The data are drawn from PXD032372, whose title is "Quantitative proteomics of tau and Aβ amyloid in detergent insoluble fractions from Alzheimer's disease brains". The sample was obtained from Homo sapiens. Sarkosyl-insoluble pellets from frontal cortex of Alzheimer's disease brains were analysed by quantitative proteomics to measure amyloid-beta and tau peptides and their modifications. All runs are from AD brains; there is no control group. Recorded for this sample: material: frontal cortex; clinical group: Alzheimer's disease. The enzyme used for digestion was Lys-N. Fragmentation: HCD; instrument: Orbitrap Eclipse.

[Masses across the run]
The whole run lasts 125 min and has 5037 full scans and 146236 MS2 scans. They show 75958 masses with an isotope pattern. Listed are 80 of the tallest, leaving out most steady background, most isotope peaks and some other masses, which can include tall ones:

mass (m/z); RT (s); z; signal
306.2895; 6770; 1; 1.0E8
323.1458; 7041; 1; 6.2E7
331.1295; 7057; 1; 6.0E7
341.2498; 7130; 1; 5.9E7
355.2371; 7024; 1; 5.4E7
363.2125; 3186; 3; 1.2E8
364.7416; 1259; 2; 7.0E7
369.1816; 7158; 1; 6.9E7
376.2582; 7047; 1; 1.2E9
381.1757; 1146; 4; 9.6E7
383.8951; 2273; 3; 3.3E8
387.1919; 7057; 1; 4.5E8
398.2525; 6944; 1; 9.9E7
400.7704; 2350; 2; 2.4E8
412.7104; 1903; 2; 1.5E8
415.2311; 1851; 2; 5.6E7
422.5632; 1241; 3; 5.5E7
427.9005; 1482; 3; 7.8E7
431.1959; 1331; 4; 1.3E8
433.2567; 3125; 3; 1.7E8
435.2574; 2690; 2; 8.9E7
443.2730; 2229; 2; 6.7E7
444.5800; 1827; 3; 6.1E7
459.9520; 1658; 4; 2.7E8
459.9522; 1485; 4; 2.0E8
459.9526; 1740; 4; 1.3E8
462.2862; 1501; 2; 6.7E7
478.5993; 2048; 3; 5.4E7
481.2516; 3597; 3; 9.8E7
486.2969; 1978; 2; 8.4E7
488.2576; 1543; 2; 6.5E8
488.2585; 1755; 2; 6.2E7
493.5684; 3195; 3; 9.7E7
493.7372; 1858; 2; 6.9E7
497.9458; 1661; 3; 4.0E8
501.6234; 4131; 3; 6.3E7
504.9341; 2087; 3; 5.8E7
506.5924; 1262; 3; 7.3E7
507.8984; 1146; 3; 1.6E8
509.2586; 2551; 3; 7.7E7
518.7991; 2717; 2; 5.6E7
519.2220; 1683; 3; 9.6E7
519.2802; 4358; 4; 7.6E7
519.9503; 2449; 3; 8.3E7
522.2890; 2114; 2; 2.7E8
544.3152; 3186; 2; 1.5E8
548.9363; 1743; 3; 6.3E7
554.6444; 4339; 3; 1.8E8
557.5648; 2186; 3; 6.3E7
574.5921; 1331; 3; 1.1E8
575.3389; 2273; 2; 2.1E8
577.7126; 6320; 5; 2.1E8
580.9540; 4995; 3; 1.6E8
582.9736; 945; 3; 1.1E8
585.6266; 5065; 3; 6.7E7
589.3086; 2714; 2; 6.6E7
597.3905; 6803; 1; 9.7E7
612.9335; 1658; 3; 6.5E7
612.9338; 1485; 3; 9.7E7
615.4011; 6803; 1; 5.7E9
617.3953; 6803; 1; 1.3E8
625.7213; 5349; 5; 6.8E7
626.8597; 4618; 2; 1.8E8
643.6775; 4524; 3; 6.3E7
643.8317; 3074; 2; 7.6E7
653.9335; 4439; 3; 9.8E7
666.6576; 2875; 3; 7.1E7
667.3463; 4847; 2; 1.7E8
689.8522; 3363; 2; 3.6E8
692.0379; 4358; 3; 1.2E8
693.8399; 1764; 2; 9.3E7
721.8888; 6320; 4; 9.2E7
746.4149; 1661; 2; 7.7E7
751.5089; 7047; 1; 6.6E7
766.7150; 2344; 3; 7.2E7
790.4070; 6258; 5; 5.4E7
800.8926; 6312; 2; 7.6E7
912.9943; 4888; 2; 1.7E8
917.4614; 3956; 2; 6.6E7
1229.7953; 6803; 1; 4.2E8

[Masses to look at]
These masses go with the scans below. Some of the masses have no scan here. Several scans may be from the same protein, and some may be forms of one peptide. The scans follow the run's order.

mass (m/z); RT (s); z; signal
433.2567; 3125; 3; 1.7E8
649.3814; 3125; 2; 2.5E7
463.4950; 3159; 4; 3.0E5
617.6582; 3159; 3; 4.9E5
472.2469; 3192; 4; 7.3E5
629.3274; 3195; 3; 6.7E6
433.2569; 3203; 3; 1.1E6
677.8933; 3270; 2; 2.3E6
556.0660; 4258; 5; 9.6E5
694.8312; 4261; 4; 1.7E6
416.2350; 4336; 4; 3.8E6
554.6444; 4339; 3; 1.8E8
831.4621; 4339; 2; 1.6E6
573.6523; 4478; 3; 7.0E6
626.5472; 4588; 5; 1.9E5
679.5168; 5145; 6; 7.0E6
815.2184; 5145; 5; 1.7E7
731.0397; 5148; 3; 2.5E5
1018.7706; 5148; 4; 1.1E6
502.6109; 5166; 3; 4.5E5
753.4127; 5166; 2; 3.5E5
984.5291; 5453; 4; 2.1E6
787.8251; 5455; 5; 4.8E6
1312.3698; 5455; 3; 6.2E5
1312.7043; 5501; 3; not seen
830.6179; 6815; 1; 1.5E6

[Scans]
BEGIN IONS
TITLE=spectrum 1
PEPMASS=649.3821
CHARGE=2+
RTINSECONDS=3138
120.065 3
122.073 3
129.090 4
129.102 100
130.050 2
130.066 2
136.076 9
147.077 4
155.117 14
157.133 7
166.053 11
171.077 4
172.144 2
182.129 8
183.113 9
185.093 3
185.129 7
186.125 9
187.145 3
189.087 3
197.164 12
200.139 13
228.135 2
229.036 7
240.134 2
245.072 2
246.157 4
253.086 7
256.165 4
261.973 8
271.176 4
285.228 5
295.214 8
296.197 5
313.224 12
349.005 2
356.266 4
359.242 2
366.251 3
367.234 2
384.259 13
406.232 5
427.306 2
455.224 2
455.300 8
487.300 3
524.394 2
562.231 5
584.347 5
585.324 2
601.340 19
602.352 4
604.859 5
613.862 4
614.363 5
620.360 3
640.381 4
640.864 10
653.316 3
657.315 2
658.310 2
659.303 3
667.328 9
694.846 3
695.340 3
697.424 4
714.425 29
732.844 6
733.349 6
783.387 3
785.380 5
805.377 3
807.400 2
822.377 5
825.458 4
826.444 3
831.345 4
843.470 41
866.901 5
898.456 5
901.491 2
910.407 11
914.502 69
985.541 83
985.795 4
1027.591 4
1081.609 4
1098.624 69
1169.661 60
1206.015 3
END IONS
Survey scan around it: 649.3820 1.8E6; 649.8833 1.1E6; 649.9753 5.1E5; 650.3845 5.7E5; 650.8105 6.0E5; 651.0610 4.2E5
Assignment: KALAAELNQLRA
Match confidence: confident, 99%
Fragment matches: int AL-28 157.133 | a2 172.144 | b2-18 182.129 | b2-17 183.113 | int AL 185.129 | b2 200.139 | int LN 228.135 | y2 246.157 | int ALA 256.165 | a3 285.228 | b3-18 295.214 | b3-17 296.197 | b3 313.224 | a4 356.266 | y3 359.242 | b4-18 366.251 | b4-17 367.234 | b4 384.259 | b8^2 406.232 | b5 455.300 | y4 487.300 | b6 584.347 | y5 601.340 | b11^2 604.859 | p-18^2 640.381 | p-17^2 640.864 | b7 697.424 | y6 714.425 | y7-18 825.458 | y7-17 826.444 | y7 843.470 | y8 914.502 | y9 985.541 | y10-17 1081.609 | y10 1098.624 | y11 1169.661

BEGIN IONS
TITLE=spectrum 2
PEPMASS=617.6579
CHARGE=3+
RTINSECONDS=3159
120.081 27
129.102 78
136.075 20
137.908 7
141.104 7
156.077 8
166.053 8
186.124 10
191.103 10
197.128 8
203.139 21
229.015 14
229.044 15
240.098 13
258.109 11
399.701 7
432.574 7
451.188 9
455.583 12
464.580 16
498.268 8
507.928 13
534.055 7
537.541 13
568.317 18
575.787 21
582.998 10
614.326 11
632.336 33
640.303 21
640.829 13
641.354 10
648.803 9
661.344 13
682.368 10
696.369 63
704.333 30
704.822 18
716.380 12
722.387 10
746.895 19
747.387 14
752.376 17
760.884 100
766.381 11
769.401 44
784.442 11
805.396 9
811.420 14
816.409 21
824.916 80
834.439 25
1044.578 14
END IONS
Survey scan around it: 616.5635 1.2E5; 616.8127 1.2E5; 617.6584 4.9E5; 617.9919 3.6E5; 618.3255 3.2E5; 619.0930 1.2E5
Assignment: KIHEEEVRELQEQLA
Match confidence: confident, 99%
Fragment matches: y2 203.139 | b9^2 575.787 | b10^2 632.336 | b11^2 696.369 | b12-17^2 752.376 | b12^2 760.884 | b6 766.381 | y13^2 805.396 | b13-17^2 816.409 | b13^2 824.916

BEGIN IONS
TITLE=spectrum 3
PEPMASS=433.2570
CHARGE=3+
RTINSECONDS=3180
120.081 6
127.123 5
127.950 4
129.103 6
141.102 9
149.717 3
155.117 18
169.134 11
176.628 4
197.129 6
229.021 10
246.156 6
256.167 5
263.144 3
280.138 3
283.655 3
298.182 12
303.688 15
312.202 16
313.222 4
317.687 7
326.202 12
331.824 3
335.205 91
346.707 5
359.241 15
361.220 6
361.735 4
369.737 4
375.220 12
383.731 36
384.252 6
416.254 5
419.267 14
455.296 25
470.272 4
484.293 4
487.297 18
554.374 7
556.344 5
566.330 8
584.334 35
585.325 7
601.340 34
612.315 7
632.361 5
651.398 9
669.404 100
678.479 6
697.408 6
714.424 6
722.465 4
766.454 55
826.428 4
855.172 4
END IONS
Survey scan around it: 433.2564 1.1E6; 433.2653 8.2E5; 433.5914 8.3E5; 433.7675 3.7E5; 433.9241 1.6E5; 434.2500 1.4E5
Same neutral mass as scan 1, at another charge. The peaks in common include that scan's b3, b5, b6, y2, y3, y4, y5 and y6.
Assignment: KALAAELNQLRA
Match confidence: confident, 99%
Fragment matches: y2 246.156 | int ALA 256.167 | b3 313.222 | y3 359.241 | b5 455.296 | y4 487.297 | a6 556.344 | b6-18 566.330 | b6 584.334 | y5 601.340 | y6 714.424

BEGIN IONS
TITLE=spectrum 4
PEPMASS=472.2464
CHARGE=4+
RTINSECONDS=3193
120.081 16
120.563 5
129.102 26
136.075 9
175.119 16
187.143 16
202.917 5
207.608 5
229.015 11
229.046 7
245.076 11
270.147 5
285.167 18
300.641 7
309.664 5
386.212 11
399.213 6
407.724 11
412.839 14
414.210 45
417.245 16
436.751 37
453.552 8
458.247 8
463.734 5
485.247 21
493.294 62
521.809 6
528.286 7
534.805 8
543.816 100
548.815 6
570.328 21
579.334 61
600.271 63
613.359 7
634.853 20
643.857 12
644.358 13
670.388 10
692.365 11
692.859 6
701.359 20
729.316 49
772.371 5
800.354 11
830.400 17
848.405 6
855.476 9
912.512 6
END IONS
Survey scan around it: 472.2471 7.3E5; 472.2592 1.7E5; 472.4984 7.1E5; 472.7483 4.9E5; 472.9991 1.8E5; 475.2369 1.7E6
Assignment: RQEADEATLARLDLER
Match confidence: confident, 99%
Fragment matches: y1 175.119 | b3^2 207.608 | int DE 245.076 | b2 285.167 | b5^2 300.641 | a3 386.212 | b3 414.210 | y3 417.245 | y7^2 436.751 | b4 485.247 | y8^2 493.294 | y9^2 543.816 | y10-18^2 570.328 | y10^2 579.334 | b5 600.271 | y11-18^2 634.853 | y11^2 643.857 | y11^2+i 644.358 | y12-18^2 692.365 | y12-17^2 692.859 | b6 729.316 | b7 800.354 | y7-17 855.476

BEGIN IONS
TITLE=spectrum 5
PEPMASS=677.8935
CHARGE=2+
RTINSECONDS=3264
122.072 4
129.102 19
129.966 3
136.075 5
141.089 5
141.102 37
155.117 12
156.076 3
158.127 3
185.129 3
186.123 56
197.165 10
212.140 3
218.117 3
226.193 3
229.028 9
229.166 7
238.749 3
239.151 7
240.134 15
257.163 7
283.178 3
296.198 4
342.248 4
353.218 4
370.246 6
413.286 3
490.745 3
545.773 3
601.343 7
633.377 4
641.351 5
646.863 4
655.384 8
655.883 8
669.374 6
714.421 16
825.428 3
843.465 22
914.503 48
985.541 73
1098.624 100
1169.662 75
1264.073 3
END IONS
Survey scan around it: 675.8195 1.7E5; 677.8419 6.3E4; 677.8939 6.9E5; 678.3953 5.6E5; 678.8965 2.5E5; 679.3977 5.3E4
Against scan 1, this peptide measures about 57.02 Da heavier. Shared peaks include scan 1's y5, y6, y7, y8, y9, y10 and y11. Moved by the same mass, divided by the ion's charge: that scan's b2 to 257.163, b3 to 370.246, b11^2 to 633.377.
Assignment: (+57.02)-KALAAELNQLRA
Match confidence: possible, 55%
Other possibilities: K(+57.02)ALAAELNQLRA (unlikely, 35%)
Localization is not certain.
Fragment matches for the first candidate: a1 158.127 | int AL 185.129 | b1 186.123 | a2 229.166 | b2-18 239.151 | b2-17 240.134 | b2 257.163 | a3 342.248 | b3-17 353.218 | b3 370.246 | y5 601.343 | b11^2 633.377 | b6 641.351 | p-17^2 669.374 | y6 714.421 | y7 843.465 | y8 914.503 | y9 985.541 | y10 1098.624 | y11 1169.662

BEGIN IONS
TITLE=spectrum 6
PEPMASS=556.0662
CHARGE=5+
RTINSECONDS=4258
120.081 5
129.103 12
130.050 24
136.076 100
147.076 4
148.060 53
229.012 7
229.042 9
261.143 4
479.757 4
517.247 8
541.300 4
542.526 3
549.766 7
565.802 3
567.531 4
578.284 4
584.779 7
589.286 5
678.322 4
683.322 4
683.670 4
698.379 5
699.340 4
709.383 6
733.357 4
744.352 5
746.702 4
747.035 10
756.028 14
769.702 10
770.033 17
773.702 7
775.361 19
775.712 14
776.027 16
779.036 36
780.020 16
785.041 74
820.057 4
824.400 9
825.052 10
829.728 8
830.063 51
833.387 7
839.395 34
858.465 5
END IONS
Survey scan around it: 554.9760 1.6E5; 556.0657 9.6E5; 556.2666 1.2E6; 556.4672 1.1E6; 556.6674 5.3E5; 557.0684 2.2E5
Assignment: KETRASERAEMMELNDRFASYIE
Match confidence: probable, 90%
Fragment matches: immonium F 120.081 | y1-18 130.050 | immonium Y 136.076 | y1 148.060 | y2 261.143 | b8^2 479.757 | b13^3 517.247 | b17^3 683.322 | y12^2 744.352 | b19^3 756.028 | b13^2 775.361 | b20^3 785.041 | b21^3 839.395

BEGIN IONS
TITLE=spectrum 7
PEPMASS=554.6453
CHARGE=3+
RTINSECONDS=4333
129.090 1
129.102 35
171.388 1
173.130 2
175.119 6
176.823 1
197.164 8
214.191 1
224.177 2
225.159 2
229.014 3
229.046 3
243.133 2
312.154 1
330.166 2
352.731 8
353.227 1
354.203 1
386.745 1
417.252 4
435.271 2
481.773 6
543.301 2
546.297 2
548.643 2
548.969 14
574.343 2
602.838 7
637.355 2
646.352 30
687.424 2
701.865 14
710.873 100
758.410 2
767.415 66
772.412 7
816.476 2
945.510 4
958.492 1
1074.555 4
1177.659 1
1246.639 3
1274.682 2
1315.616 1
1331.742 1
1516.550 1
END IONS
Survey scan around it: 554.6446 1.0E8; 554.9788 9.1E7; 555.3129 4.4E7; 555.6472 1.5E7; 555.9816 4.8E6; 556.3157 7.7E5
Assignment: KIESLEEEIRFLR
Match confidence: confident, 99%
Fragment matches: y1 175.119 | a2 214.191 | b2-18 224.177 | b2-17 225.159 | int IE 243.133 | int IES-18 312.154 | int IES 330.166 | y5^2 352.731 | b3-17 354.203 | y6^2 417.252 | y3 435.271 | y7^2 481.773 | y8^2 546.297 | p-18^3 548.643 | p-17^3 548.969 | y4-17 574.343 | y9^2 602.838 | y10^2 646.352 | y5-17 687.424 | y11-18^2 701.865 | y11^2 710.873 | y12-18^2 758.410 | y12^2 767.415 | y6-17 816.476 | y7-17 945.510 | y8-17 1074.555 | y10-17 1274.682

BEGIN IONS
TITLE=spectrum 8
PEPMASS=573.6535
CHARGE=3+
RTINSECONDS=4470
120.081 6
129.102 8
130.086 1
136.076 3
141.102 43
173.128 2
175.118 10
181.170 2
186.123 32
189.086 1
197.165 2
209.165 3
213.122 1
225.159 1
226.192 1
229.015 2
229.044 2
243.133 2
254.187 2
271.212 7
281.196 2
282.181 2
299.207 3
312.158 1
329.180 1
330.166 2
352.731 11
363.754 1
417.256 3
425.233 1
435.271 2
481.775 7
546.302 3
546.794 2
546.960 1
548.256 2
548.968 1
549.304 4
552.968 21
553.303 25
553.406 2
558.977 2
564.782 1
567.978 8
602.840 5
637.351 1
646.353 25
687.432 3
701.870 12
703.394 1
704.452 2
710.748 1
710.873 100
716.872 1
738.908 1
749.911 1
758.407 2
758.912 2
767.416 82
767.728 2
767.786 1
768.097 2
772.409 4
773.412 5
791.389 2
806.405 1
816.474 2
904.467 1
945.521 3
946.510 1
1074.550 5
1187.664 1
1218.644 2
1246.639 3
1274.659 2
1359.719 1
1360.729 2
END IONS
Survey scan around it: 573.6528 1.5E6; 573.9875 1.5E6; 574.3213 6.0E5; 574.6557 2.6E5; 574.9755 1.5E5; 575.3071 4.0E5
Compared with scan 7, this peptide measures about 57.02 Da heavier. Shared peaks include that scan's y3, y5^2, y6^2, y7^2, y9^2, y10^2, y11^2 and y12^2.
Assignment: K(+57.02)IESLEEEIRFLR
Match confidence: likely, 65%
Other possibilities: (+57.02)-KIESLEEEIRFLR (unlikely, 25%)
Localization is not certain.
Fragment matches for the first candidate: immonium F 120.081 | b2-18^2 141.102 | y1 175.118 | int IE 243.133 | a2 271.212 | b2-18 281.196 | b2-17 282.181 | b2 299.207 | int IES 330.166 | y5^2 352.731 | y6^2 417.256 | y3 435.271 | y7^2 481.775 | int EIRF 546.302 | p-17^3 567.978 | y9^2 602.840 | y10-18^2 637.351 | y10^2 646.353 | y5-17 687.432 | y11-18^2 701.870 | y5 704.452 | y11^2 710.873 | y12-18^2 758.407 | y12-18^2+i 758.912 | y12^2 767.416 | y6-17 816.474 | y7-17 945.521 | y8-17 1074.550

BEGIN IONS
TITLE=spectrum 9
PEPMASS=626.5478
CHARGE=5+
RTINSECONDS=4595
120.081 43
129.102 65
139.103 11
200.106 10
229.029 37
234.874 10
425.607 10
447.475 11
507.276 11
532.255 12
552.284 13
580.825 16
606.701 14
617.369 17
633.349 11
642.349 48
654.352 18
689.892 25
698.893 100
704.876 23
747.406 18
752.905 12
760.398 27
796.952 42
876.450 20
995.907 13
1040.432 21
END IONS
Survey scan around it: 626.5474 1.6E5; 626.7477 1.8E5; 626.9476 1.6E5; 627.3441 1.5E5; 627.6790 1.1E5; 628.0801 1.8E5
Assignment: KLLEGEENRITIPVQTFSNLQIRGGKST
Match confidence: probable, 90%
Fragment matches: immonium F 120.081 | y11^2 580.825 | b11-18^2 633.349 | b11^2 642.349 | y12^2 654.352 | b12-18^2 689.892 | b12^2 698.893 | y13^2 704.876 | b13^2 747.406 | y14-17^2 760.398 | b14^2 796.952

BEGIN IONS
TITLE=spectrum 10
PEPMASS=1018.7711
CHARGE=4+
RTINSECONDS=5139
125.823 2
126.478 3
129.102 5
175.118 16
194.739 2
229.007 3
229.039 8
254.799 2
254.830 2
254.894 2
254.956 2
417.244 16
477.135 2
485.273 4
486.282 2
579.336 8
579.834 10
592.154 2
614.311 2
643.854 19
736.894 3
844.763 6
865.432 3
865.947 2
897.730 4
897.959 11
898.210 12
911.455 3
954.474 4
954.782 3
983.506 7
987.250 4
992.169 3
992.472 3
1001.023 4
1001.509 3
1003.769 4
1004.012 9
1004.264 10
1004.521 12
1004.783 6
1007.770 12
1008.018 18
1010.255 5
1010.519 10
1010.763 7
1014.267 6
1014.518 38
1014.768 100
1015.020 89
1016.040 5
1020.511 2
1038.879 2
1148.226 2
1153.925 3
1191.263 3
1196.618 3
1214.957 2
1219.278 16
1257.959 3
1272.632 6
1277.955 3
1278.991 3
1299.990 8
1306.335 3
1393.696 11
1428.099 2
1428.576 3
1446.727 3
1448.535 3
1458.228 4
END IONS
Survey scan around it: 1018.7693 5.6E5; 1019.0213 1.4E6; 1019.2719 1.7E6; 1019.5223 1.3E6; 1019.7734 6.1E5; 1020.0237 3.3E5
Against scan 4, this peptide measures about 2186.10 Da heavier. Shared peaks include that scan's y1, y3, y10^2 and y11^2. Shifted by that mass, divided by the ion's charge: that scan's b5^2 to 1393.696 (b24^2 here).
Assignment: KLQDETNLRLEAENNLAAYRQEADEATLARLDLER
Match confidence: probable, 90%
Fragment matches: y1 175.118 | y3 417.244 | b4 485.273 | y10^2 579.336 | y10^2+i 579.834 | b5 614.311 | y11^2 643.854 | y13^2 736.894 | y22^3 844.763 | y15^2 865.432 | y24^3 911.455 | y25^3 954.474 | y26^3 992.169 | b18-17^2 1004.012 | b18-17^2+i 1004.521 | p-18^4 1014.267 | p-17^4 1014.518 | p-17^4+i 1014.768 | p-17^4+2i 1015.020 | y31^3 1196.618 | b32^3 1219.278 | b34^3 1299.990 | b24^2 1393.696 | b25^2 1458.228

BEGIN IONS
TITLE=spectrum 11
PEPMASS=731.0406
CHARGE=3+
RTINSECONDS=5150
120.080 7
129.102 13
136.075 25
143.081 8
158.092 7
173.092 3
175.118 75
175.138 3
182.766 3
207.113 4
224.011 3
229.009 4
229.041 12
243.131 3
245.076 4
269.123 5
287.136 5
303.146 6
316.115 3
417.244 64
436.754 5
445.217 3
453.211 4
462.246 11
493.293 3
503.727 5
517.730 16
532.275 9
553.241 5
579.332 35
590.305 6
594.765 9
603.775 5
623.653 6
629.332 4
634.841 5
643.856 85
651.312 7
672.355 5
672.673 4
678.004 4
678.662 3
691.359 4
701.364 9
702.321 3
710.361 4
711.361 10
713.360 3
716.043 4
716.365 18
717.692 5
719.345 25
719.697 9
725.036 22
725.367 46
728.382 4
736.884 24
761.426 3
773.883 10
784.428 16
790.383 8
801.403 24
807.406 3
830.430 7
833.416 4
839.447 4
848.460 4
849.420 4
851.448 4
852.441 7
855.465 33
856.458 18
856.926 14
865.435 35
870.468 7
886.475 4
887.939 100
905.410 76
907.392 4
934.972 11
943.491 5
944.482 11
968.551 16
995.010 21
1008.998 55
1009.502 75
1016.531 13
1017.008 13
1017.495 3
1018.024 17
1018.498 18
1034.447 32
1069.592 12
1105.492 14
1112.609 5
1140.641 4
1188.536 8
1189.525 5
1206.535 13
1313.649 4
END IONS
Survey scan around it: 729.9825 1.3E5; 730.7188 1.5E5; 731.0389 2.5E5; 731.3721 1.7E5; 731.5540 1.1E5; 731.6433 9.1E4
Against scan 4, this peptide measures about 305.14 Da heavier. The peaks in common include scan 4's y1, y3, y7^2, y8^2, y10^2 and y11^2. Moved by the same mass, divided by the ion's charge: that scan's b2 to 590.305 (b5 here), b3 to 719.345 (b6 here), b4 to 790.383 (b7 here), b5 to 905.410 (b8 here), b5^2 to 453.211 (b8^2 here).
Assignment: AAYRQEADEATLARLDLER
Match confidence: confident, 99%
Fragment matches: immonium Y 136.075 | b2 143.081 | y1-17 158.092 | int AT 173.092 | y1 175.118 | int LE 243.131 | int DE 245.076 | y2-17 287.136 | int EAD 316.115 | y3 417.244 | y7^2 436.754 | b4-17 445.217 | b8^2 453.211 | b4 462.246 | y8^2 493.293 | b9^2 517.730 | y4 532.275 | b10^2 553.241 | y10^2 579.332 | b5 590.305 | b11-18^2 594.765 | b11^2 603.775 | y16^3 629.332 | y11-18^2 634.841 | y11^2 643.856 | b12-18^2 651.312 | y12^2 701.364 | b6-17 702.321 | b6 719.345 | p-18^3 725.036 | p-17^3 725.367 | y13-17^2 728.382 | y13^2 736.884 | b14^2 773.883 | y6-17 784.428 | b7 790.383 | y14^2 801.403 | b15^2 830.430 | y7-17 855.465 | y15-17^2 856.926 | y15^2 865.435 | b16^2 887.939 | b8 905.410 | y16-17^2 934.972 | y16^2 943.491 | b17^2 944.482 | y8-17 968.551 | b18^2 1008.998 | b18^2+i 1009.502 | b9 1034.447 | y9-17 1069.592 | b10 1105.492 | y10-17 1140.641 | b11-18 1188.536 | b11-17 1189.525 | b11 1206.535

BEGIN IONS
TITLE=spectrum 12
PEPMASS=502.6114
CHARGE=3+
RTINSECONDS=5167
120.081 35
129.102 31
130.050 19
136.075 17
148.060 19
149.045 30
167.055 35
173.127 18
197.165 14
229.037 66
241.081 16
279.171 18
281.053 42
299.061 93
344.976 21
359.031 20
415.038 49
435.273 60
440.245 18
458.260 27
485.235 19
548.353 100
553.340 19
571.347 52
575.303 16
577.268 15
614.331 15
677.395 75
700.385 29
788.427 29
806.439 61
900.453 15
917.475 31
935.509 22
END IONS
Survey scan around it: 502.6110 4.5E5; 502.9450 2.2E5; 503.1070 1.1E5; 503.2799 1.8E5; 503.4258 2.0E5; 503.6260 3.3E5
Assignment: KIESLEEEIRFL
Match confidence: confident, 99%
Fragment matches: immonium F 120.081 | y2 279.171 | y3 435.273 | b4-18 440.245 | b4 458.260 | y4 548.353 | b5-18 553.340 | b5 571.347 | b10^2 614.331 | y5 677.395 | b6 700.385 | y6-18 788.427 | y6 806.439 | y7-18 917.475

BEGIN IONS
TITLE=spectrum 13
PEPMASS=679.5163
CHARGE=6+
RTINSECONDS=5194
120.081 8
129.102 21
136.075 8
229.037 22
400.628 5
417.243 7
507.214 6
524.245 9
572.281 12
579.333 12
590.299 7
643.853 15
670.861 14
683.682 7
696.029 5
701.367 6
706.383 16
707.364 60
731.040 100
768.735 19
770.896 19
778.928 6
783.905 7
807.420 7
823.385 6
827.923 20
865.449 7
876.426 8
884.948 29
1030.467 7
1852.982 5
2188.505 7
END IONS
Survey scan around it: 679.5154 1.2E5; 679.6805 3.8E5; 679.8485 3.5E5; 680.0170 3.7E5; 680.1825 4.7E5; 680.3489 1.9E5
The same neutral mass as scan 10, at another charge. The peaks in common include that scan's y3, y10^2, y11^2 and y15^2.
Assignment: KLQDETNLRLEAENNLAAYRQEADEATLARLDLER
Match confidence: probable, 90%
Fragment matches: immonium Y 136.075 | y3 417.243 | y10^2 579.333 | b15^3 590.299 | y11^2 643.853 | b11^2 670.861 | y17^3 683.682 | y12^2 701.367 | b12^2 706.383 | y18^3 707.364 | y19^3 731.040 | y20^3 768.735 | b13^2 770.896 | b14^2 827.923 | y15^2 865.449 | b15-17^2 876.426 | b15^2 884.948

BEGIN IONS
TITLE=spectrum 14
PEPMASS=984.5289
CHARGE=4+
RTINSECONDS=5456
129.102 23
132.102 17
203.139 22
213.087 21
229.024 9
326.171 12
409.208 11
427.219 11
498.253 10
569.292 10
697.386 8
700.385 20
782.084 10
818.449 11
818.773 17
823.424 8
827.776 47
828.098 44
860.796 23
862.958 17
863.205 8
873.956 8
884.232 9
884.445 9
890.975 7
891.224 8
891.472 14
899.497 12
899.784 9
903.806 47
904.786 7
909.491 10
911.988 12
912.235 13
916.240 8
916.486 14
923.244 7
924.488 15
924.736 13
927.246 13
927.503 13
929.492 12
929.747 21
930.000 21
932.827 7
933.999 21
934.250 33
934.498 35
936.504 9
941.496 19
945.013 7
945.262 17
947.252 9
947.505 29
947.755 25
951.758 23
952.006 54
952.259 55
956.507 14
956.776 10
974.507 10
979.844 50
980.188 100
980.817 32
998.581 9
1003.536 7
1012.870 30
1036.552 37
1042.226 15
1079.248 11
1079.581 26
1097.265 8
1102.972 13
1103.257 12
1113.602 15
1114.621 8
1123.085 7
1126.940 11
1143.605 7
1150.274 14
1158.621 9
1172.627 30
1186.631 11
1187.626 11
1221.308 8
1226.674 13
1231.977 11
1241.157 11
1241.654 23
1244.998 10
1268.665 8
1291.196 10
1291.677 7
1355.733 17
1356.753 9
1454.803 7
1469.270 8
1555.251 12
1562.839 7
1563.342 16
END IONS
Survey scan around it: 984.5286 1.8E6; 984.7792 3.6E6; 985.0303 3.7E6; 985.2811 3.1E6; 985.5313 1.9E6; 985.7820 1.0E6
Assignment: KIHEEEVRELQEQLARQQVHVELDVAKPDLTAAL
Match confidence: probable, 90%
Fragment matches: y1 132.102 | y2 203.139 | int PDL 326.171 | int PDLT 427.219 | int PDLTA 498.253 | int PDLTAA 569.292 | y7 700.385 | b19^3 782.084 | b20^3 827.776 | b21^3 860.796 | y24^3 891.472 | b22^3 903.806 | b23^3 941.496 | b24^3 979.844 | y10 998.581 | b8-18 1003.536 | b25^3 1012.870 | b26^3 1036.552 | b27^3 1079.248 | b27^3+i 1079.581 | y11 1113.602 | b18^2 1123.085 | b19^2 1172.627 | b30^3 1187.626 | b31^3 1221.308 | y32^3 1231.977 | b20^2 1241.157 | b20^2+i 1241.654 | b32^3 1244.998 | b33^3 1268.665 | y13 1355.733 | y14 1454.803 | b24^2 1469.270

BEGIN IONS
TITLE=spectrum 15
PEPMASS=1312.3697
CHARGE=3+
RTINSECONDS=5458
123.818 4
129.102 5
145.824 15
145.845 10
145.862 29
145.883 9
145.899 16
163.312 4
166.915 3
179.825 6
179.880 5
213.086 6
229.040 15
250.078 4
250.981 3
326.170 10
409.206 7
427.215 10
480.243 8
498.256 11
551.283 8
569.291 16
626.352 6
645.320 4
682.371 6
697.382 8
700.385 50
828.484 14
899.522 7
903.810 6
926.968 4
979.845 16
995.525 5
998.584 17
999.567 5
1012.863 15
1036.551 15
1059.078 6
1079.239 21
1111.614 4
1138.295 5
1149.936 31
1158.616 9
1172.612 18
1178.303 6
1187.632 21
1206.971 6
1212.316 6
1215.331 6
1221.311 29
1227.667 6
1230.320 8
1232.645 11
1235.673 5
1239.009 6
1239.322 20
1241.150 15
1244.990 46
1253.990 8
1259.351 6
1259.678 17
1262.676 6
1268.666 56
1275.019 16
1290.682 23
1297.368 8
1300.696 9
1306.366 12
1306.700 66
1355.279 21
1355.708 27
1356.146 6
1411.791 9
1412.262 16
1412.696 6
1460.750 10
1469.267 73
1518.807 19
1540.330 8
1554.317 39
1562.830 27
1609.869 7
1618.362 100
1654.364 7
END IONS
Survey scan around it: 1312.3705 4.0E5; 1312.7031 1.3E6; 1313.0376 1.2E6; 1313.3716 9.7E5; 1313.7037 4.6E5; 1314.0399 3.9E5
Same neutral mass as scan 14, at another charge and at about the same time. Recurring here: that scan's b19^2, b20^2, b24^2, y7 and y10.
Assignment: KIHEEEVRELQEQLARQQVHVELDVAKPDLTAAL
Match confidence: possible, 60%
Fragment matches: int PDL 326.170 | int PDLT 427.215 | int PDLTA 498.256 | int PDLTAA 569.291 | y7-18 682.371 | y7 700.385 | y8 828.484 | y9 899.522 | y10 998.584 | b17^2 1059.078 | b19^2 1172.612 | b20-17^2 1232.645 | b20^2 1241.150 | b21^2 1290.682 | p-18^3 1306.366 | p-17^3 1306.700 | b24-17^2 1460.750 | b24^2 1469.267 | b25^2 1518.807 | b26^2 1554.317 | b27-17^2 1609.869 | b27^2 1618.362

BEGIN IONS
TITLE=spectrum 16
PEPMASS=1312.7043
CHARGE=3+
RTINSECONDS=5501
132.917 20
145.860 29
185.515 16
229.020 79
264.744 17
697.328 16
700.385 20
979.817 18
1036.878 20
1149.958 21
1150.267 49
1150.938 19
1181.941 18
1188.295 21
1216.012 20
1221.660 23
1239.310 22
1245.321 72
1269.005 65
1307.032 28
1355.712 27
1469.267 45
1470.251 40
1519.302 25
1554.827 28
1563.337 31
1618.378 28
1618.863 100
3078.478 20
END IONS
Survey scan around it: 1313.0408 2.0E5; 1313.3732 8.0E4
Assignment: KIHEEEVRELQEQLARQQVHVELDVAKPDLTAAL via the M+1 peak
Match confidence: possible, 45%
Fragment matches: y7 700.385 | b24^2 1469.267 | b27^2 1618.378

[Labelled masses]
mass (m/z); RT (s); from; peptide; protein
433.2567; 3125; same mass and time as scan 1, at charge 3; KALAAELNQLRA; GFAP
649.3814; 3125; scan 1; KALAAELNQLRA; GFAP
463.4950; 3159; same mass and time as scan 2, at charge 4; KIHEEEVRELQEQLA; GFAP
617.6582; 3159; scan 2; KIHEEEVRELQEQLA; GFAP
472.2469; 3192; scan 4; RQEADEATLARLDLER; GFAP
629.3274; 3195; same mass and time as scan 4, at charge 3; RQEADEATLARLDLER; GFAP
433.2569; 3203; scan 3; KALAAELNQLRA; GFAP
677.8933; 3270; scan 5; (+57.02)-KALAAELNQLRA (site uncertain); GFAP
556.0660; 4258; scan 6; KETRASERAEMMELNDRFASYIE; GFAP
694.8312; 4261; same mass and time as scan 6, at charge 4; KETRASERAEMMELNDRFASYIE; GFAP
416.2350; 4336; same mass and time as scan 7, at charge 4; KIESLEEEIRFLR; GFAP
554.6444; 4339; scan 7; KIESLEEEIRFLR; GFAP
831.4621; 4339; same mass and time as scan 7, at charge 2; KIESLEEEIRFLR; GFAP
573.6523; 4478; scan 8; K(+57.02)IESLEEEIRFLR (site uncertain); GFAP
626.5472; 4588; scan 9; KLLEGEENRITIPVQTFSNLQIRGGKST; a variant or close relative of GFAP
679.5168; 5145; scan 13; KLQDETNLRLEAENNLAAYRQEADEATLARLDLER; GFAP
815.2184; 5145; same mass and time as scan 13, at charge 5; KLQDETNLRLEAENNLAAYRQEADEATLARLDLER; GFAP
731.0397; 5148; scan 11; AAYRQEADEATLARLDLER; GFAP
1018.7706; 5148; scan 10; KLQDETNLRLEAENNLAAYRQEADEATLARLDLER; GFAP
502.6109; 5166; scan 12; KIESLEEEIRFL; GFAP
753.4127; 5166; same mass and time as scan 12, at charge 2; KIESLEEEIRFL; GFAP
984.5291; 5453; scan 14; KIHEEEVRELQEQLARQQVHVELDVAKPDLTAAL; GFAP
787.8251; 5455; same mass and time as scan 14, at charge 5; KIHEEEVRELQEQLARQQVHVELDVAKPDLTAAL; GFAP
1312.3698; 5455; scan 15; KIHEEEVRELQEQLARQQVHVELDVAKPDLTAAL (uncertain); GFAP, if the peptide is right
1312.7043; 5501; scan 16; KIHEEEVRELQEQLARQQVHVELDVAKPDLTAAL via the M+1 peak (only a guess); GFAP, if the peptide is right
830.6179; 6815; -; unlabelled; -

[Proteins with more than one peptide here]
- Scans 1, 2, 3, 4, 5, 6, 7, 8, 9, 10, 11, 12, 13 and 14: 10 peptides of Glial fibrillary acidic protein (GFAP, P14136) or of its close relatives. Scans 15 and 16 may belong here too.